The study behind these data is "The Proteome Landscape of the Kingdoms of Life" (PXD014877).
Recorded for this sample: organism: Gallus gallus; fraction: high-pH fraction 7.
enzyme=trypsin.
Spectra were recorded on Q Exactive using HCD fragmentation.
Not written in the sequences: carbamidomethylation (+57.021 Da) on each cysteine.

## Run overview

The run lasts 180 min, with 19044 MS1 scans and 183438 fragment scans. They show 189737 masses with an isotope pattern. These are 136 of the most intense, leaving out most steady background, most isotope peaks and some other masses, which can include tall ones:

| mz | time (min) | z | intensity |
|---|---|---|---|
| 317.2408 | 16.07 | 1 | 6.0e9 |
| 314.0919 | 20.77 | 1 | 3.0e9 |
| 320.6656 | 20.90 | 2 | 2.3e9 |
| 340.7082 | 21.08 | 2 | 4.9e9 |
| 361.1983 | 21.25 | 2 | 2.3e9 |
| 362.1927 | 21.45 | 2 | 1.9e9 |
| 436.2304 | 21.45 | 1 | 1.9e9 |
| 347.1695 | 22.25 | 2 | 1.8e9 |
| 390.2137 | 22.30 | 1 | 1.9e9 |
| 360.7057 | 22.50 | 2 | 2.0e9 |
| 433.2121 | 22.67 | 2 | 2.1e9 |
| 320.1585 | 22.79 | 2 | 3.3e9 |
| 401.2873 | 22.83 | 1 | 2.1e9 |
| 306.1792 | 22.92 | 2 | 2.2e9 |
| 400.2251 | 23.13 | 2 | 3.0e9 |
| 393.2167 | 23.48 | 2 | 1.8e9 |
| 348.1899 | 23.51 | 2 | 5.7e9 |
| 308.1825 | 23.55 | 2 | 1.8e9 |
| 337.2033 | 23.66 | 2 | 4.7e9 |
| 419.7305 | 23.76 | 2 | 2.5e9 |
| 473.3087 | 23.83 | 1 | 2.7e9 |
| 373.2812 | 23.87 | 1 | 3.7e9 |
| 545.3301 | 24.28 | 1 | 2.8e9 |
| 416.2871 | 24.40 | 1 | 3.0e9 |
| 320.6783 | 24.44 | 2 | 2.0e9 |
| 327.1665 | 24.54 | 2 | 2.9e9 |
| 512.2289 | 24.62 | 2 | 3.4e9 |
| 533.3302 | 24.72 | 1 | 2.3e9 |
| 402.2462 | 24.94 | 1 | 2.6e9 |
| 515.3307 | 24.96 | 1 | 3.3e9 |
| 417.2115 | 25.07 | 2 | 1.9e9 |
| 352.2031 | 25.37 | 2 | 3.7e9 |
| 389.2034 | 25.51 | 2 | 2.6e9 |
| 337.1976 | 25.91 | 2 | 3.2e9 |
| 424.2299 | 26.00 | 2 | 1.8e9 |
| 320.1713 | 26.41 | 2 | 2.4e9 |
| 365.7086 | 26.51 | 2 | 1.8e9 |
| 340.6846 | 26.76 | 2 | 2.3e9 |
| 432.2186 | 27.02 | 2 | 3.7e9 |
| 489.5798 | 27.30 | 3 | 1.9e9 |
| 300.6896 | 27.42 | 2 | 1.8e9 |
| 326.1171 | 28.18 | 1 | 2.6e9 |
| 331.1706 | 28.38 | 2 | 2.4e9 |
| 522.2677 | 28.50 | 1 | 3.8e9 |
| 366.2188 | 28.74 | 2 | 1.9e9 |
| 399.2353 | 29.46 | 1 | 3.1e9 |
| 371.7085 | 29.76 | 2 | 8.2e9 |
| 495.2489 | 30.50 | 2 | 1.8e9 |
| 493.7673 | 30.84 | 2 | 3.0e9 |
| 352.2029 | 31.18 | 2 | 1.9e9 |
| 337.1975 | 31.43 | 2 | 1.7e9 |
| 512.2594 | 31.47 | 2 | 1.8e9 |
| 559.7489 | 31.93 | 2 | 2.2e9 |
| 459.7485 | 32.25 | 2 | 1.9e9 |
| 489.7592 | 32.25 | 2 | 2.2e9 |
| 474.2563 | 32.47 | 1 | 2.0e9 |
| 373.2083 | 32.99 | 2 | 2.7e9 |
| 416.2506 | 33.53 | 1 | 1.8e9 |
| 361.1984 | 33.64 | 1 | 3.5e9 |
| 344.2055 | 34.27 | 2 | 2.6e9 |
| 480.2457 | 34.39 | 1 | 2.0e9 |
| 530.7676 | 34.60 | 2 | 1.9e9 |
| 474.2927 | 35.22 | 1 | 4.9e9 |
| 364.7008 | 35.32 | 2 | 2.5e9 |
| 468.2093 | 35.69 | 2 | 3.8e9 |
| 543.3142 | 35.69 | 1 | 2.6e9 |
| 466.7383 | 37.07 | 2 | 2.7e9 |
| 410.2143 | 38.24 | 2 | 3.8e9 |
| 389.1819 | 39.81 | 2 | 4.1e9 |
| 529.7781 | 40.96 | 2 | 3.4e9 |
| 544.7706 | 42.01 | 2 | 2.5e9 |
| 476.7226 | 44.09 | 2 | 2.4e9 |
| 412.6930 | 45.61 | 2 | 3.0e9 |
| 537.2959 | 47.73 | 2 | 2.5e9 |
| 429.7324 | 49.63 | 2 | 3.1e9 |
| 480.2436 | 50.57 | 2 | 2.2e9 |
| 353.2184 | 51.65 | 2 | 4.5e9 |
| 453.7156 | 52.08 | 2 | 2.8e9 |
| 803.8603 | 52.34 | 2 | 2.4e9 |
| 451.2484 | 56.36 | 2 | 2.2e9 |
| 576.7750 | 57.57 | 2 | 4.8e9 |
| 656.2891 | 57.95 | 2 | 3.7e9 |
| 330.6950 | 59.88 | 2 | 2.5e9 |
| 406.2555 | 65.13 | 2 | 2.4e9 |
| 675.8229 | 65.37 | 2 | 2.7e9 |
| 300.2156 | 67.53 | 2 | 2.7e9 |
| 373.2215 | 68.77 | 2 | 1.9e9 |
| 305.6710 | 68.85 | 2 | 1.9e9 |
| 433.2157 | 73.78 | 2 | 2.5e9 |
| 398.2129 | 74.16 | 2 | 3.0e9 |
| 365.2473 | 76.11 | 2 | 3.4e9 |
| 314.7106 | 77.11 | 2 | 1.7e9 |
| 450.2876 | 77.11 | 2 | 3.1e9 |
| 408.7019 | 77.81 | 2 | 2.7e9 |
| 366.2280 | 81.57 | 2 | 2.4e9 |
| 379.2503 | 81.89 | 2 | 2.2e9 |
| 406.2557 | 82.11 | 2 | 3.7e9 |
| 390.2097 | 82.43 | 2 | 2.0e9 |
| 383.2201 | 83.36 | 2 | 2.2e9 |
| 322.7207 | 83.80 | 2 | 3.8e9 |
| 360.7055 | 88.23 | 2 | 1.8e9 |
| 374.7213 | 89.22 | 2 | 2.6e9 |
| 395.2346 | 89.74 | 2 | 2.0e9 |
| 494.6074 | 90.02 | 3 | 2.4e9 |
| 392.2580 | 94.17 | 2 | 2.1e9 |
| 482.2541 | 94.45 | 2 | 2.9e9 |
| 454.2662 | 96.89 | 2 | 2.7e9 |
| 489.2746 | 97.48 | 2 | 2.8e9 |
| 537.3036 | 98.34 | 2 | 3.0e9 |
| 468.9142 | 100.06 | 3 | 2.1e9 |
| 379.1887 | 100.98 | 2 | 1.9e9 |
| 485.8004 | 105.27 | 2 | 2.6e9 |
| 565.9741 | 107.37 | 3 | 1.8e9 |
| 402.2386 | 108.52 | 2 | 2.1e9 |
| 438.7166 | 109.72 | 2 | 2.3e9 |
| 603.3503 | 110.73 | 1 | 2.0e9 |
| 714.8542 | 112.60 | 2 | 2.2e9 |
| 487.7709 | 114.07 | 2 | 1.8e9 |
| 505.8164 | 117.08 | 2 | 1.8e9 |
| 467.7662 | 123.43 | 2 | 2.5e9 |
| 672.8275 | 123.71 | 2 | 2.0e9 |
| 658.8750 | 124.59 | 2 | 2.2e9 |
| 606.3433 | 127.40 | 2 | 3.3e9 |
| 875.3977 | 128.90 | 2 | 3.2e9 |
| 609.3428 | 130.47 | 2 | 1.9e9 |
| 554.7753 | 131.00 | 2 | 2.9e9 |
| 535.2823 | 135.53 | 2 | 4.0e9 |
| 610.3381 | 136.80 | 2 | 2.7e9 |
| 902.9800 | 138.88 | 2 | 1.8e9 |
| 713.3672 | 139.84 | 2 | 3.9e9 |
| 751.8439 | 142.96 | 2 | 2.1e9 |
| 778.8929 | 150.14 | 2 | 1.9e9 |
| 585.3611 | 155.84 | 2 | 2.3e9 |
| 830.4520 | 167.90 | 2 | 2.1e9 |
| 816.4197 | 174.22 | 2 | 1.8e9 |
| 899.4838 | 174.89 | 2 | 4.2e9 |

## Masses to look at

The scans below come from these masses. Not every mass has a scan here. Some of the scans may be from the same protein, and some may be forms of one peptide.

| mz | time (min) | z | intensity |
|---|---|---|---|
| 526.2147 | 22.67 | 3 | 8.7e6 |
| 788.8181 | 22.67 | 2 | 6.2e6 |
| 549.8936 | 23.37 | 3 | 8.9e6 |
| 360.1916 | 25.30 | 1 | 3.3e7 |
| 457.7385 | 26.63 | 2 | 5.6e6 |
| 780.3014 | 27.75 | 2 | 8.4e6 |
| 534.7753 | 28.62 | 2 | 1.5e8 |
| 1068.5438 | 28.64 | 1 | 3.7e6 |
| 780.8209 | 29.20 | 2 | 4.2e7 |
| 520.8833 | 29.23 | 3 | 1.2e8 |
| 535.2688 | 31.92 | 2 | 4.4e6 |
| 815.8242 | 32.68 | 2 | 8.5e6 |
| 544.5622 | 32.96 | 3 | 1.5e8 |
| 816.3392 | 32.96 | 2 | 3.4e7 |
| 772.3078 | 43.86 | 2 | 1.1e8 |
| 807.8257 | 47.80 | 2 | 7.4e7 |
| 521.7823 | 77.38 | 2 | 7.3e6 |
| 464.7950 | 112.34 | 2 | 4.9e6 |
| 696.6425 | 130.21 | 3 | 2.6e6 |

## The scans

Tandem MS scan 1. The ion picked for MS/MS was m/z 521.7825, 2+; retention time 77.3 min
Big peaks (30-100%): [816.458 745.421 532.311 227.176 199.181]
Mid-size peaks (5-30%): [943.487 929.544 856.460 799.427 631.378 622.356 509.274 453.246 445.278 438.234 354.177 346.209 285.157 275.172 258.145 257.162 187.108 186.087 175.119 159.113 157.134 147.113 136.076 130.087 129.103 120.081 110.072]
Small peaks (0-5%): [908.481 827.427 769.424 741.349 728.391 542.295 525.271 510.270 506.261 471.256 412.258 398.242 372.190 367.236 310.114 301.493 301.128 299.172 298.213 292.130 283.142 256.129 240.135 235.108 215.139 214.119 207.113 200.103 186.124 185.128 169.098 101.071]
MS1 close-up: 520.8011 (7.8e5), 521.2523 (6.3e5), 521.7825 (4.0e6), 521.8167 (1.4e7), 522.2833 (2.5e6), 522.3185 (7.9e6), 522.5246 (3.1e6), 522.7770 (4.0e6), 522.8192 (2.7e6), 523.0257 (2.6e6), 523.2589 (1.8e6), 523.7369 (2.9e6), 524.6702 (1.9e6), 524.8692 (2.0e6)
Top hit: VSSFIAYQK (prob. 0.99)
Peak identities: 147.113 = y1 | 275.172 = y2 | 438.234 = y3 | 509.274 = y4 | 622.356 = y5 | 769.424 = y6 | 856.460 = y7 | 943.487 = y8 | 187.108 = b2 | 129.103 = y1-18 | 130.087 = y1-17 | 257.162 = y2-18 | 258.145 = y2-17 | 169.098 = b2-18 | 256.129 = b3-18 | 159.113 = a2 | 101.071 = Imm-Q | 120.081 = Imm-F | 136.076 = Imm-Y

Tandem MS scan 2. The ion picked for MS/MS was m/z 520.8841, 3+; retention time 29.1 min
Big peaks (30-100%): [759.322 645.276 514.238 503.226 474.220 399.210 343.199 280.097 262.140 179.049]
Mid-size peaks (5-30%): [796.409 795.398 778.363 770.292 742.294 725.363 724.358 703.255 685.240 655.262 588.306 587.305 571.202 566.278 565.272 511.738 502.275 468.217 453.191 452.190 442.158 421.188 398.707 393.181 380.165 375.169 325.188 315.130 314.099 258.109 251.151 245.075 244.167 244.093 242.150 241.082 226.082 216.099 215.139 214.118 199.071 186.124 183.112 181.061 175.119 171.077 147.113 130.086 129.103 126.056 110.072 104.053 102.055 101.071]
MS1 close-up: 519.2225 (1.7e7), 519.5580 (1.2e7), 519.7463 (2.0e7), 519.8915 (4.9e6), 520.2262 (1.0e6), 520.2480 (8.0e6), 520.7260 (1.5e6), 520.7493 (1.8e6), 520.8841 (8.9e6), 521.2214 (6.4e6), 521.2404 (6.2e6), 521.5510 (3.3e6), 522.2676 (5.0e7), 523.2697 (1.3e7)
Top hit: QSDEENVNMDSHR (prob. 0.99)
Peak identities: 175.119 = y1 | 399.210 = y3 | 514.238 = y4 | 645.276 = y5 | 759.322 = y6 | 380.165 = y6^2 | 216.099 = b2 | 703.255 = b6 | 742.294 = y6-17 | 421.188 = y7-17^2 | 199.071 = b2-17 | 314.099 = b3-17 | 442.158 = b4-18 | 571.202 = b5-18 | 685.240 = b6-18 | 101.071 = a1 | 102.055 = Imm-E | 104.053 = Imm-M | 110.072 = Imm-H
Further peaks fit a co-eluting peptide: NEAHLPDDK (2+), giving 147.113 = y1 | 244.093 = b2 | 262.140 = y2 | 315.130 = b3 | 452.190 = b4 | 474.220 = y4 | 565.272 = b5 | 587.305 = y5 | 795.398 = y7

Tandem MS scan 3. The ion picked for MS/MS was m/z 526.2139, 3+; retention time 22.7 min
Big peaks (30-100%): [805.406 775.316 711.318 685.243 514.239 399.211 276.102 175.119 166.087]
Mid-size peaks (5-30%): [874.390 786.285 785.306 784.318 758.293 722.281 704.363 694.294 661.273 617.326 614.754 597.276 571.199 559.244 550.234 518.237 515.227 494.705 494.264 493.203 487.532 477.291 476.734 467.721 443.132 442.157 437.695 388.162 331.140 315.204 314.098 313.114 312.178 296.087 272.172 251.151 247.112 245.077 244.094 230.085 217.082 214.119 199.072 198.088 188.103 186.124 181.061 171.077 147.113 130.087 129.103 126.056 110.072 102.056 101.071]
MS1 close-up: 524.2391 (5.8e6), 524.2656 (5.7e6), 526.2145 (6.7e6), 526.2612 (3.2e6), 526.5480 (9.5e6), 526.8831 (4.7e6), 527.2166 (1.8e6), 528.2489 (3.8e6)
Relative to scan 2, this peptide measures about 15.99 Da heavier. Shared peaks include scan 2's y1, y3 and y4. Shifted by that mass, divided by the ion's charge: scan 2's y5 to 661.273, y6 to 775.316, y6^2 to 388.162.
Top hit: QSDEENVNM(+15.99)DSHR (prob. 0.99)
Peak identities: 175.119 = y1 | 312.178 = y2 | 399.211 = y3 | 514.239 = y4 | 661.273 = y5 | 331.140 = y5^2 | 775.316 = y6 | 388.162 = y6^2 | 874.390 = y7 | 437.695 = y7^2 | 559.244 = y9^2 | 597.276 = y5-64 | 711.318 = y6-64 | 758.293 = y6-17 | 550.234 = y9-18^2 | 614.754 = y10-18^2 | 198.088 = b2-18 | 199.072 = b2-17 | 313.114 = b3-18 | 314.098 = b3-17 | 442.157 = b4-18 | 571.199 = b5-18 | 685.243 = b6-18 | 784.318 = b7-18 | 101.071 = a1 | 188.103 = a2 | 102.056 = Imm-E | 110.072 = Imm-H

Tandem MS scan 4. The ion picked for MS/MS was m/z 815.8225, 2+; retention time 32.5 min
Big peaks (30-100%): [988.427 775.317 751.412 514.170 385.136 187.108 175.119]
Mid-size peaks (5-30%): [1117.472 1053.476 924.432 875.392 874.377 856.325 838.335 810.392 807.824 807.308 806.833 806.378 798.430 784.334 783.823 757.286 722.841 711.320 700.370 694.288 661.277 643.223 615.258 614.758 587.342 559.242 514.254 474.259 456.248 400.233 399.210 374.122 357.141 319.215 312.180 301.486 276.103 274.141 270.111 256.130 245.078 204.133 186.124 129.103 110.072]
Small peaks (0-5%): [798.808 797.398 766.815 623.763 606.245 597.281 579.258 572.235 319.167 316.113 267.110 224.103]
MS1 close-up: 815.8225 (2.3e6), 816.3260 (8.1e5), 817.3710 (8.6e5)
Top hit: (-17.03)-QSADEENVNM(+15.99)DSHR (prob. 0.99)
Peak identities: 175.119 = y1 | 312.180 = y2 | 399.210 = y3 | 661.277 = y5 | 775.317 = y6 | 874.377 = y7 | 988.427 = y8 | 1117.472 = y9 | 559.242 = y9^2 | 623.763 = y10^2 | 270.111 = b3 | 385.136 = b4 | 514.170 = b5 | 643.223 = b6 | 856.325 = b8 | 711.320 = y6-64 | 810.392 = y7-64 | 924.432 = y8-64 | 1053.476 = y9-64 | 614.758 = y10-18^2 | 615.258 = y10-17^2 | 838.335 = b8-18 | 357.141 = a4 | 783.823 = precursor-64^2 | 806.833 = precursor-18^2 | 807.308 = precursor-17^2 | 245.078 = internal-DE | 316.113 = internal-ADE | 374.122 = internal-DEE | 110.072 = Imm-H

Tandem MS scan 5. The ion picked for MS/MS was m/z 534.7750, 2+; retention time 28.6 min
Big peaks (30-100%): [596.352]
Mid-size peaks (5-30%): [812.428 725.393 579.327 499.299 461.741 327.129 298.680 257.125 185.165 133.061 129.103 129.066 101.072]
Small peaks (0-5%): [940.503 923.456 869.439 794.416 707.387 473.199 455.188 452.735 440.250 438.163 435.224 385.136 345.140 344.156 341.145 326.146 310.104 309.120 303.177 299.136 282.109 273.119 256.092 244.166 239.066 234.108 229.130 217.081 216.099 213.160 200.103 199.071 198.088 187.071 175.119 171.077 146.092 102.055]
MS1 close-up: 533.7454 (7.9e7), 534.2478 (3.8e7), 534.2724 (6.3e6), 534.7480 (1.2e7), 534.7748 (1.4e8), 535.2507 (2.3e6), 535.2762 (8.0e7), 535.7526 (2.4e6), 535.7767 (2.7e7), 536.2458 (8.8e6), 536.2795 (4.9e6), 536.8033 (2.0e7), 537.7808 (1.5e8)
Top hit: GAQSEPPVQR (prob. 0.99)
Peak identities: 175.119 = y1 | 303.177 = y2 | 499.299 = y4 | 596.352 = y5 | 298.680 = y5^2 | 725.393 = y6 | 812.428 = y7 | 129.066 = b2 | 257.125 = b3 | 344.156 = b4 | 473.199 = b5 | 579.327 = y5-17 | 707.387 = y6-18 | 794.416 = y7-18 | 923.456 = y8-17 | 461.741 = y8-18^2 | 326.146 = b4-18 | 327.129 = b4-17 | 455.188 = b5-18 | 101.072 = a2 | 229.130 = a3 | 198.088 = internal-QS-18 | 199.071 = internal-SE-18 | 200.103 = internal-AQ | 216.099 = internal-QS | 217.081 = internal-SE | 345.140 = internal-QSE | 102.055 = Imm-E

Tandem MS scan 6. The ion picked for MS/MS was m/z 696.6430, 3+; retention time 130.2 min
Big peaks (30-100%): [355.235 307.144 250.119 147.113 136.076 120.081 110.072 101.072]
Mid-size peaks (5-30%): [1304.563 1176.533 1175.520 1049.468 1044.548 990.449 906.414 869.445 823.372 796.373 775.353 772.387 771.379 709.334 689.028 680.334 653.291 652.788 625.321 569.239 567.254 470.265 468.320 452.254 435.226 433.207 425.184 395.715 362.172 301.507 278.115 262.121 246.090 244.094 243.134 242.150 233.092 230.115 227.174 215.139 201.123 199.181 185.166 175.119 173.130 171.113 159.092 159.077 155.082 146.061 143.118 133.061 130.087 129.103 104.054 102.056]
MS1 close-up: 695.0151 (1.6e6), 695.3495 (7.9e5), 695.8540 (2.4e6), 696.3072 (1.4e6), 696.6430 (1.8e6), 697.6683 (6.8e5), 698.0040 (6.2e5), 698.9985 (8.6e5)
Top hit: NYFNMIEGQGHGAVFDCK via the M+1 peak (prob. 0.98)
Peak identities: 147.113 = y1 | 307.144 = y2 | 569.239 = y4 | 796.373 = y7 | 990.449 = y9 | 1175.520 = y11 | 1304.563 = y12 | 652.788 = y12^2 | 709.334 = y13^2 | 278.115 = b2 | 425.184 = b3 | 129.103 = y1-18 | 130.087 = y1-17 | 823.372 = y15-17^2 | 250.119 = a2 | 143.118 = internal-AV-28 | 171.113 = internal-AV | 215.139 = internal-IE-28 | 243.134 = internal-IE | 246.090 = internal-NM | 262.121 = internal-FN | 362.172 = internal-VFD | 433.207 = internal-AVFD | 101.072 = Imm-Q | 102.056 = Imm-E | 104.054 = Imm-M | 110.072 = Imm-H | 120.081 = Imm-F | 136.076 = Imm-Y | 653.291 = y12^2 iso1 | 1176.533 = y11 iso1

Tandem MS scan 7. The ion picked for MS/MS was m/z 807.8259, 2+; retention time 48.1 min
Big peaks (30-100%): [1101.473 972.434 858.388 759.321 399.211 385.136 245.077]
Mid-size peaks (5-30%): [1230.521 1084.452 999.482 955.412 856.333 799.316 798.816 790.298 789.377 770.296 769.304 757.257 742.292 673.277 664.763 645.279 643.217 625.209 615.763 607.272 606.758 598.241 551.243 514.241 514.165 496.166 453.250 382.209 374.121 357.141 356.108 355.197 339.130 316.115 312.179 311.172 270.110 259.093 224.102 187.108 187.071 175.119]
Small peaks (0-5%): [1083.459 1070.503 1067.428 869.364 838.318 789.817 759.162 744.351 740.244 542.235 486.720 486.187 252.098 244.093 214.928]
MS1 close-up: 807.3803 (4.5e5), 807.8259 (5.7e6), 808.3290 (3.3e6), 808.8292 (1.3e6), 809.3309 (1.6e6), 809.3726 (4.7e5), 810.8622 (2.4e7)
Relative to scan 4, this peptide measures about 15.99 Da lighter. Shared peaks include scan 4's b3, b4, b6, b8, y1, y2 and y3. Moved by the same mass: that scan's y5 to 645.279, y6 to 759.321, y7 to 858.388, y8 to 972.434, y9 to 1101.473.
Top hit: (-17.03)-QSADEENVNMDSHR (prob. 0.99)
Peak identities: 175.119 = y1 | 312.179 = y2 | 399.211 = y3 | 514.241 = y4 | 645.279 = y5 | 759.321 = y6 | 858.388 = y7 | 972.434 = y8 | 486.720 = y8^2 | 1101.473 = y9 | 551.243 = y9^2 | 1230.521 = y10 | 615.763 = y10^2 | 673.277 = y11^2 | 270.110 = b3 | 385.136 = b4 | 643.217 = b6 | 757.257 = b7 | 856.333 = b8 | 742.292 = y6-17 | 955.412 = y8-17 | 1083.459 = y9-18 | 1084.452 = y9-17 | 542.235 = y9-18^2 | 606.758 = y10-18^2 | 664.763 = y11-17^2 | 252.098 = b3-18 | 496.166 = b5-18 | 625.209 = b6-18 | 740.244 = b7-17 | 838.318 = b8-18 | 357.141 = a4 | 798.816 = precursor-18^2 | 799.316 = precursor-17^2 | 187.071 = internal-AD | 244.093 = internal-EN | 245.077 = internal-DE | 259.093 = internal-EE | 316.115 = internal-ADE | 356.108 = internal-DEE-18 | 374.121 = internal-DEE

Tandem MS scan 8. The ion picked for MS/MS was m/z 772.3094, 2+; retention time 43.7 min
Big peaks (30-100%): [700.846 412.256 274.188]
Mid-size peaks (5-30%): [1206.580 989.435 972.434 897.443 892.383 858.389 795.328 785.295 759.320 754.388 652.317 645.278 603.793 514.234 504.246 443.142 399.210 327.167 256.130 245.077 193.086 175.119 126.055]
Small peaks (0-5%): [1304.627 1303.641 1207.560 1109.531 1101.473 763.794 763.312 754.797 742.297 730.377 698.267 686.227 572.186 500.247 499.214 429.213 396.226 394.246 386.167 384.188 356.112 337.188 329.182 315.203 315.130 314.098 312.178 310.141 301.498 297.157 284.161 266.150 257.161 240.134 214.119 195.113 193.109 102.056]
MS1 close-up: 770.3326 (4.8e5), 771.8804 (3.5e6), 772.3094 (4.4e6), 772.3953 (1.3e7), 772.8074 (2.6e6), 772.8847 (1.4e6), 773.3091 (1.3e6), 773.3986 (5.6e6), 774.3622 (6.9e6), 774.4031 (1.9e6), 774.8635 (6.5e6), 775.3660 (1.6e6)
Against scan 2, the neutral mass is about 17.03 Da lighter. Shared peaks include that scan's y1, y3, y4, y5 and y6. Shifted by that mass: that scan's b6 to 686.227.
Top hit: (-17.03)-QSDEENVNMDSHR (prob. 0.99)
Peak identities: 175.119 = y1 | 312.178 = y2 | 399.210 = y3 | 514.234 = y4 | 645.278 = y5 | 759.320 = y6 | 858.389 = y7 | 972.434 = y8 | 1101.473 = y9 | 314.098 = b3 | 443.142 = b4 | 572.186 = b5 | 686.227 = b6 | 785.295 = b7 | 742.297 = y6-17 | 763.794 = precursor-17^2 | 102.056 = Imm-E

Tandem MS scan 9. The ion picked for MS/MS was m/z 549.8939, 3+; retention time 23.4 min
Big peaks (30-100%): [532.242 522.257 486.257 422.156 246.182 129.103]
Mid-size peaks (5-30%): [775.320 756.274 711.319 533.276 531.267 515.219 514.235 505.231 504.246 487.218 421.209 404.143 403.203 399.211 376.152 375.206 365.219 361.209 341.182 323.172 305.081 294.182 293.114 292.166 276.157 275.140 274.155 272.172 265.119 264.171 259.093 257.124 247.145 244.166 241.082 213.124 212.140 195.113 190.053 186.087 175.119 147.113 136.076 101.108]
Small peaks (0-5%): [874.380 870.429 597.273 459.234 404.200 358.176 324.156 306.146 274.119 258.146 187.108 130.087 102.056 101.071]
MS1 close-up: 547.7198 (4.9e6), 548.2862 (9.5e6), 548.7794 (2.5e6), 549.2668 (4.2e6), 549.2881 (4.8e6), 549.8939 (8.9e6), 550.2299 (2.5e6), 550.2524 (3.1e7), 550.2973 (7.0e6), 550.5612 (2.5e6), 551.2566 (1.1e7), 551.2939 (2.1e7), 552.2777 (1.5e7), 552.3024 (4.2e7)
Compared with scan 4, the neutral mass is about 17.03 Da heavier. Shared peaks include scan 4's y1, y3, y6 and y7.
Top hit: QSADEENVNM(+15.99)DSHR (prob. 0.90)
Peak identities: 175.119 = y1 | 399.211 = y3 | 514.235 = y4 | 775.320 = y6 | 874.380 = y7 | 597.273 = y5-64 | 711.319 = y6-64 | 756.274 = b7-18 | 101.071 = a1 | 102.056 = Imm-E

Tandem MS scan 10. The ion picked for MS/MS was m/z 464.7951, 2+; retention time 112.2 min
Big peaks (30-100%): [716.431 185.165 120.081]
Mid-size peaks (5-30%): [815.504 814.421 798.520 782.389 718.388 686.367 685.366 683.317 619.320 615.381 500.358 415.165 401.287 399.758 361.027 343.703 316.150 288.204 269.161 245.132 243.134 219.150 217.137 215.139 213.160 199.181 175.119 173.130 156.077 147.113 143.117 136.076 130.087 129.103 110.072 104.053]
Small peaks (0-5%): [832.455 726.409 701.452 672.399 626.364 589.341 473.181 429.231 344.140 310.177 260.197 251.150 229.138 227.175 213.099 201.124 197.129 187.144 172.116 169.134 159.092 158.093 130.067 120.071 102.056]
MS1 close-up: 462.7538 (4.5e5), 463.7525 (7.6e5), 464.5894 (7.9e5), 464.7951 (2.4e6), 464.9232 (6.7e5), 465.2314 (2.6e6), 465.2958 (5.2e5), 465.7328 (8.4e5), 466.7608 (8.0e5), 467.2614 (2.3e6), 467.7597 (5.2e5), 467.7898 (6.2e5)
Top hit: IVTDVLLR (prob. 0.99)
Peak identities: 175.119 = y1 | 288.204 = y2 | 401.287 = y3 | 500.358 = y4 | 615.381 = y5 | 716.431 = y6 | 815.504 = y7 | 213.160 = b2 | 429.231 = b4 | 158.093 = y1-17 | 185.165 = a2 | 316.150 = internal-VTD

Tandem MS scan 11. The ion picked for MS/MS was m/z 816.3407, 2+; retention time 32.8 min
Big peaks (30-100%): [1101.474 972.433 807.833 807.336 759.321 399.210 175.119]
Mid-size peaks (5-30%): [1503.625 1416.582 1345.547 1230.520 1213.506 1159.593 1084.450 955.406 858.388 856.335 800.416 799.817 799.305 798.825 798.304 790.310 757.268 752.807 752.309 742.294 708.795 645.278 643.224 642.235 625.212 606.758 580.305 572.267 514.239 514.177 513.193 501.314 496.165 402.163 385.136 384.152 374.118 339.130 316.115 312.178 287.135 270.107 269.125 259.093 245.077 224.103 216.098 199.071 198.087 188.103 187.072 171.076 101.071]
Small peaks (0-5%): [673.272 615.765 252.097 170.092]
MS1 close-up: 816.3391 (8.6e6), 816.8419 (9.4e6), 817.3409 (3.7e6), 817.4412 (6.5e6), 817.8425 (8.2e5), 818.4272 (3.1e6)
Compared with scan 9, this peptide measures about 15.99 Da lighter. The peaks in common include that scan's y1, y3 and y4. Moved by the same mass: that scan's y6 to 759.321, y7 to 858.388.
Top hit: QSADEENVNMDSHR (prob. 0.99)
Peak identities: 175.119 = y1 | 312.178 = y2 | 399.210 = y3 | 514.239 = y4 | 645.278 = y5 | 759.321 = y6 | 858.388 = y7 | 972.433 = y8 | 1101.474 = y9 | 1230.520 = y10 | 615.765 = y10^2 | 1345.547 = y11 | 673.272 = y11^2 | 1416.582 = y12 | 708.795 = y12^2 | 1503.625 = y13 | 752.309 = y13^2 | 216.098 = b2 | 287.135 = b3 | 402.163 = b4 | 742.294 = y6-17 | 955.406 = y8-17 | 1084.450 = y9-17 | 606.758 = y10-18^2 | 198.087 = b2-18 | 199.071 = b2-17 | 269.125 = b3-18 | 270.107 = b3-17 | 384.152 = b4-18 | 385.136 = b4-17 | 513.193 = b5-18 | 514.177 = b5-17 | 642.235 = b6-18 | 643.224 = b6-17 | 757.268 = b7-17 | 856.335 = b8-17 | 101.071 = a1 | 188.103 = a2 | 807.336 = precursor-18^2 | 807.833 = precursor-17^2 | 187.072 = internal-AD | 245.077 = internal-DE | 259.093 = internal-EE | 316.115 = internal-ADE | 374.118 = internal-DEE | 752.807 = y13^2 iso1

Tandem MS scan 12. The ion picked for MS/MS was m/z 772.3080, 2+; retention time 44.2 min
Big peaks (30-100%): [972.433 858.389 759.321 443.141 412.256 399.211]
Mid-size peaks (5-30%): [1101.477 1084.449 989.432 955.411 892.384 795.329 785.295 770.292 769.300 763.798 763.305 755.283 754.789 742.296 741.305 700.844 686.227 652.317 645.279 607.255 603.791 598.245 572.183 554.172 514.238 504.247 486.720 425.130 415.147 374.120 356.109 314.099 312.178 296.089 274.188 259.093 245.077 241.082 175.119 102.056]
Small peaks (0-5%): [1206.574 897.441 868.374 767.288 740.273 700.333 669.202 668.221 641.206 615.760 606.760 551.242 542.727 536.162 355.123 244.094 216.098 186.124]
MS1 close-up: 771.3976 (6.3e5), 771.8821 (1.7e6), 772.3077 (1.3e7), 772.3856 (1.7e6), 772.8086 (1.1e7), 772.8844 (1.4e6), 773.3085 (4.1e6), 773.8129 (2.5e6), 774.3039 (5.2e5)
The same precursor as scan 8. Recurring here: that scan's y2, y3, y4, y5, y6, y7, y8 and y9.
Top hit: (-17.03)-QSDEENVNMDSHR (prob. 0.99)
Peak identities: 175.119 = y1 | 312.178 = y2 | 399.211 = y3 | 514.238 = y4 | 645.279 = y5 | 759.321 = y6 | 858.389 = y7 | 972.433 = y8 | 486.720 = y8^2 | 1101.477 = y9 | 551.242 = y9^2 | 615.760 = y10^2 | 314.099 = b3 | 443.141 = b4 | 572.183 = b5 | 686.227 = b6 | 785.295 = b7 | 741.305 = y6-18 | 742.296 = y6-17 | 955.411 = y8-17 | 1084.449 = y9-17 | 542.727 = y9-17^2 | 606.760 = y10-18^2 | 607.255 = y10-17^2 | 296.089 = b3-18 | 425.130 = b4-18 | 554.172 = b5-18 | 668.221 = b6-18 | 669.202 = b6-17 | 767.288 = b7-18 | 415.147 = a4 | 763.305 = precursor-18^2 | 763.798 = precursor-17^2 | 216.098 = internal-EN-28 | 241.082 = internal-EE-18 | 244.094 = internal-EN | 245.077 = internal-DE | 259.093 = internal-EE | 356.109 = internal-DEE-18 | 374.120 = internal-DEE | 102.056 = Imm-E

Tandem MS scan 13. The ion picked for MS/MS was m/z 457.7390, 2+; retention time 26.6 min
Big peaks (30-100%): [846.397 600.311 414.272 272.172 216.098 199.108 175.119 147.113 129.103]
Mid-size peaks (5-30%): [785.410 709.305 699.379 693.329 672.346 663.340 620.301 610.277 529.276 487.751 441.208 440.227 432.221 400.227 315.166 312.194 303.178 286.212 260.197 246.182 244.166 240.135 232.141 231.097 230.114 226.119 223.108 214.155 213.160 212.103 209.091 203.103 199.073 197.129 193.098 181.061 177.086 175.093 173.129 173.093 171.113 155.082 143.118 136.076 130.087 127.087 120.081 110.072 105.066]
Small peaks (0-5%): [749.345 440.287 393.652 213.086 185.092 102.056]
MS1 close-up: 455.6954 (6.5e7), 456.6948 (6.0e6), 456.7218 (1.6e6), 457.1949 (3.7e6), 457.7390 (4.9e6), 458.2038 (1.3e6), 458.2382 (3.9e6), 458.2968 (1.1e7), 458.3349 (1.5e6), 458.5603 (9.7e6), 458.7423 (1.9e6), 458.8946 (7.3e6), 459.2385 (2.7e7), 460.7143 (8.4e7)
Top hit: SQVAAPADR (prob. 0.60) / NTVAPEQR (prob. 0.05)
Peak identities (best match): 175.119 = y1 | 529.276 = y5 | 600.311 = y6 | 699.379 = y7 | 216.098 = b2 | 315.166 = b3 | 440.227 = y4-18 | 441.208 = y4-17 | 199.073 = b2-17 | 240.135 = internal-AAP

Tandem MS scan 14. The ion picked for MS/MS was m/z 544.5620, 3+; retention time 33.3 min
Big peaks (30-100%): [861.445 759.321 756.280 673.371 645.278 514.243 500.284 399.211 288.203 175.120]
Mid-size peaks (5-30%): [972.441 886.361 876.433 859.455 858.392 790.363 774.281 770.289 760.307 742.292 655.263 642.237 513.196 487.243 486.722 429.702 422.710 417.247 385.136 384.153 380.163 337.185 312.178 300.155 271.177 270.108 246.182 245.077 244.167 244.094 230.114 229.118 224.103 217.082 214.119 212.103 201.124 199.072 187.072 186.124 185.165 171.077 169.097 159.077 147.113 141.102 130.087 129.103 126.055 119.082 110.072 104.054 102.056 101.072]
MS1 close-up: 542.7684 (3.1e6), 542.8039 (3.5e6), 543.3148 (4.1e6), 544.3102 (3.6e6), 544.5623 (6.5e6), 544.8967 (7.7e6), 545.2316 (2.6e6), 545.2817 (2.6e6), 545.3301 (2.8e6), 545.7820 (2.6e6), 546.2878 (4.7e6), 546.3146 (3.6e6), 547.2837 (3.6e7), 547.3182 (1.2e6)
The same neutral mass as scan 11, in a different charge state and at about the same time. Shared peaks include scan 11's y1, y2, y3, y4, y5, y6, y7 and y8.
Top hit: QSADEENVNMDSHR (prob. 0.99)
Peak identities: 175.120 = y1 | 312.178 = y2 | 399.211 = y3 | 514.243 = y4 | 645.278 = y5 | 759.321 = y6 | 380.163 = y6^2 | 858.392 = y7 | 429.702 = y7^2 | 972.441 = y8 | 486.722 = y8^2 | 774.281 = b7 | 742.292 = y6-17 | 199.072 = b2-17 | 270.108 = b3-17 | 384.153 = b4-18 | 385.136 = b4-17 | 513.196 = b5-18 | 642.237 = b6-18 | 756.280 = b7-18 | 101.072 = a1 | 159.077 = internal-SA | 186.124 = internal-NV-28 | 187.072 = internal-AD | 214.119 = internal-NV | 217.082 = internal-DE-28 | 244.094 = internal-EN | 245.077 = internal-DE | 102.056 = Imm-E | 104.054 = Imm-M | 110.072 = Imm-H

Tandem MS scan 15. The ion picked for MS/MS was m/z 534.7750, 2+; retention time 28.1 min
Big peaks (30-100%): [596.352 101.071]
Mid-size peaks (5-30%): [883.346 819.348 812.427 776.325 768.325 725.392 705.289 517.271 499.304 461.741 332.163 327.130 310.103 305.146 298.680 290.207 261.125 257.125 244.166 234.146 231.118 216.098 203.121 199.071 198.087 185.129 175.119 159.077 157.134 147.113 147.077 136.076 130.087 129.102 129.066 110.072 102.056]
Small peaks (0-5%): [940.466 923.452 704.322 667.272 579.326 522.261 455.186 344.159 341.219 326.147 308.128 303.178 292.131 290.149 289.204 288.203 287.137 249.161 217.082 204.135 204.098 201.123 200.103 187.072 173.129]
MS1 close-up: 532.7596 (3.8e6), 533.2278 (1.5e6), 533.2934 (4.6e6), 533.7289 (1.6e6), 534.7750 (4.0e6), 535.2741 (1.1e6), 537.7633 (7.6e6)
The same precursor as scan 5. Recurring here: that scan's b4, y1, y2, y4, y5, y5^2, y6 and y7.
Top hit: GAQSEPPVQR (prob. 0.99)
Peak identities: 175.119 = y1 | 303.178 = y2 | 499.304 = y4 | 596.352 = y5 | 298.680 = y5^2 | 725.392 = y6 | 812.427 = y7 | 129.066 = b2 | 257.125 = b3 | 344.159 = b4 | 579.326 = y5-17 | 923.452 = y8-17 | 461.741 = y8-18^2 | 326.147 = b4-18 | 327.130 = b4-17 | 455.186 = b5-18 | 101.071 = a2 | 198.087 = internal-QS-18 | 199.071 = internal-SE-18 | 200.103 = internal-AQ | 216.098 = internal-QS | 217.082 = internal-SE | 287.137 = internal-AQS | 102.056 = Imm-E

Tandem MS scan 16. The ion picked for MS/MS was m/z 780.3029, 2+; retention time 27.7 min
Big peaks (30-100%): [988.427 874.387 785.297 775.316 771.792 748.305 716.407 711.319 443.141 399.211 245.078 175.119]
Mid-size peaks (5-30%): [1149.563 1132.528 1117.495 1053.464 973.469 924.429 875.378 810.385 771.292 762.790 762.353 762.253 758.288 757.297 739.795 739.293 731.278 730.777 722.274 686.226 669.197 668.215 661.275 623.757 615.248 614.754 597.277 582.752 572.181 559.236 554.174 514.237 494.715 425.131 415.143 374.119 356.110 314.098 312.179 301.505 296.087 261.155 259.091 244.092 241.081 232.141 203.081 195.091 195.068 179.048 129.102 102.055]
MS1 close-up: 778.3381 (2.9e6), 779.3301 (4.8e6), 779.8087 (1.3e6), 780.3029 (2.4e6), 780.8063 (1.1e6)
Relative to scan 8, the neutral mass is about 15.99 Da heavier. The peaks in common include that scan's b4, b5, b6, b7, y1, y2, y3 and y4. Moved by the same mass: scan 8's y5 to 661.275, y6 to 775.316, y7 to 874.387, y8 to 988.427.
Top hit: (-17.03)-QSDEENVNM(+15.99)DSHR (prob. 0.99)
Peak identities: 175.119 = y1 | 312.179 = y2 | 399.211 = y3 | 514.237 = y4 | 661.275 = y5 | 775.316 = y6 | 874.387 = y7 | 988.427 = y8 | 494.715 = y8^2 | 559.236 = y9^2 | 623.757 = y10^2 | 314.098 = b3 | 443.141 = b4 | 572.181 = b5 | 686.226 = b6 | 785.297 = b7 | 597.277 = y5-64 | 711.319 = y6-64 | 757.297 = y6-18 | 758.288 = y6-17 | 810.385 = y7-64 | 924.429 = y8-64 | 614.754 = y10-18^2 | 615.248 = y10-17^2 | 296.087 = b3-18 | 425.131 = b4-18 | 554.174 = b5-18 | 668.215 = b6-18 | 669.197 = b6-17 | 415.143 = a4 | 748.305 = precursor-64^2 | 771.292 = precursor-18^2 | 771.792 = precursor-17^2 | 241.081 = internal-EE-18 | 244.092 = internal-EN | 245.078 = internal-DE | 259.091 = internal-EE | 356.110 = internal-DEE-18 | 374.119 = internal-DEE | 102.055 = Imm-E

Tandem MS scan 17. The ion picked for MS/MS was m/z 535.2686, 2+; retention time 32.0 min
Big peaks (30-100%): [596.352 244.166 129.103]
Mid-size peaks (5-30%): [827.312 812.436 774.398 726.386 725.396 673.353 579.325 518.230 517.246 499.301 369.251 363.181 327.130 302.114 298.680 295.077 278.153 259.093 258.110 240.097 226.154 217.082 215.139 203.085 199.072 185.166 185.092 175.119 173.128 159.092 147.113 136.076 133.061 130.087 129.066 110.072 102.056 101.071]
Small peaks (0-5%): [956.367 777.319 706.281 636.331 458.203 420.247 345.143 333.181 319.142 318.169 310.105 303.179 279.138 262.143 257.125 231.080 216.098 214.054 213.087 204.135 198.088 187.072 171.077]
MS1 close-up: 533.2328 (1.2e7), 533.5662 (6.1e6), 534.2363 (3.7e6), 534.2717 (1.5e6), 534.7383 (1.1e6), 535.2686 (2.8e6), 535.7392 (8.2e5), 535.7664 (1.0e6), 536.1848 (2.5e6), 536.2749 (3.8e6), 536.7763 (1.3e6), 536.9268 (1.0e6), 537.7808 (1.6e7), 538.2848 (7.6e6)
Against scan 5, this peptide measures about 0.99 Da heavier. Shared peaks include that scan's b2, y1, y2, y4, y5, y5^2, y6 and y7. Shifted by that mass: scan 5's b3 to 258.110, b4 to 345.143.
Top hit: GAQ(+0.98)SEPPVQR (prob. 0.98)
Peak identities: 175.119 = y1 | 303.179 = y2 | 499.301 = y4 | 596.352 = y5 | 298.680 = y5^2 | 725.396 = y6 | 812.436 = y7 | 129.066 = b2 | 258.110 = b3 | 345.143 = b4 | 579.325 = y5-17 | 240.097 = b3-18 | 327.130 = b4-18 | 101.071 = a2 | 102.056 = Imm-E

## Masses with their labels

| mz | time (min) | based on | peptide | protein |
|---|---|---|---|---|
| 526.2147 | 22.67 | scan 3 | QSDEENVNM(+15.99)DSHR | a variant or close relative of CD99 |
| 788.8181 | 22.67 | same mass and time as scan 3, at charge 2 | QSDEENVNM(+15.99)DSHR | a variant or close relative of CD99 |
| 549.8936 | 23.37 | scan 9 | QSADEENVNM(+15.99)DSHR | CD99 |
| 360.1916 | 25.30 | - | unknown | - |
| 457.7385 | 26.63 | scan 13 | SQVAAPADR (uncertain) | - |
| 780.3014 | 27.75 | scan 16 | (-17.03)-QSDEENVNM(+15.99)DSHR | a variant or close relative of CD99 |
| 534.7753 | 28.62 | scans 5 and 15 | GAQSEPPVQR | CD99 |
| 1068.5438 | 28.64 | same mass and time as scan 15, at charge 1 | GAQSEPPVQR | CD99 |
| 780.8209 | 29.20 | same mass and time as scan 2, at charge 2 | QSDEENVNMDSHR | a variant or close relative of CD99 |
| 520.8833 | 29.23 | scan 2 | QSDEENVNMDSHR | a variant or close relative of CD99 |
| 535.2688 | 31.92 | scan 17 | GAQ(+0.98)SEPPVQR | CD99 |
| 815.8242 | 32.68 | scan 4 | (-17.03)-QSADEENVNM(+15.99)DSHR | CD99 |
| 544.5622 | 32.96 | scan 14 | QSADEENVNMDSHR | CD99 |
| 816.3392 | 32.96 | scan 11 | QSADEENVNMDSHR | CD99 |
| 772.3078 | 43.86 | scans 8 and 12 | (-17.03)-QSDEENVNMDSHR | a variant or close relative of CD99 |
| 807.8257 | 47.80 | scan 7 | (-17.03)-QSADEENVNMDSHR | CD99 |
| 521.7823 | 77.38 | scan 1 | VSSFIAYQK | CD99 |
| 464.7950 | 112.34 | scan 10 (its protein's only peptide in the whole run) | IVTDVLLR | BRWD3 (rests on one peptide) |
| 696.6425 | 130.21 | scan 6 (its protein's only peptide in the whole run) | NYFNMIEGQGHGAVFDCK via the M+1 peak | BRWD3 (rests on one peptide) |

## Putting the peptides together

- Scans 1, 2, 3, 4, 5, 7, 8, 9, 11, 12, 14, 15, 16 and 17: 4 peptides of CD99 molecule (chicken D blood group) (CD99, A0A3Q3A7M3) or of its close relatives.
- Scans 6 and 10: 2 peptides of Bromodomain and WD repeat-containing protein 3 (BRWD3, Q6RI45, Homo sapiens). These scans cover residues 503-520 and 1233-1240 of its 1802 residues.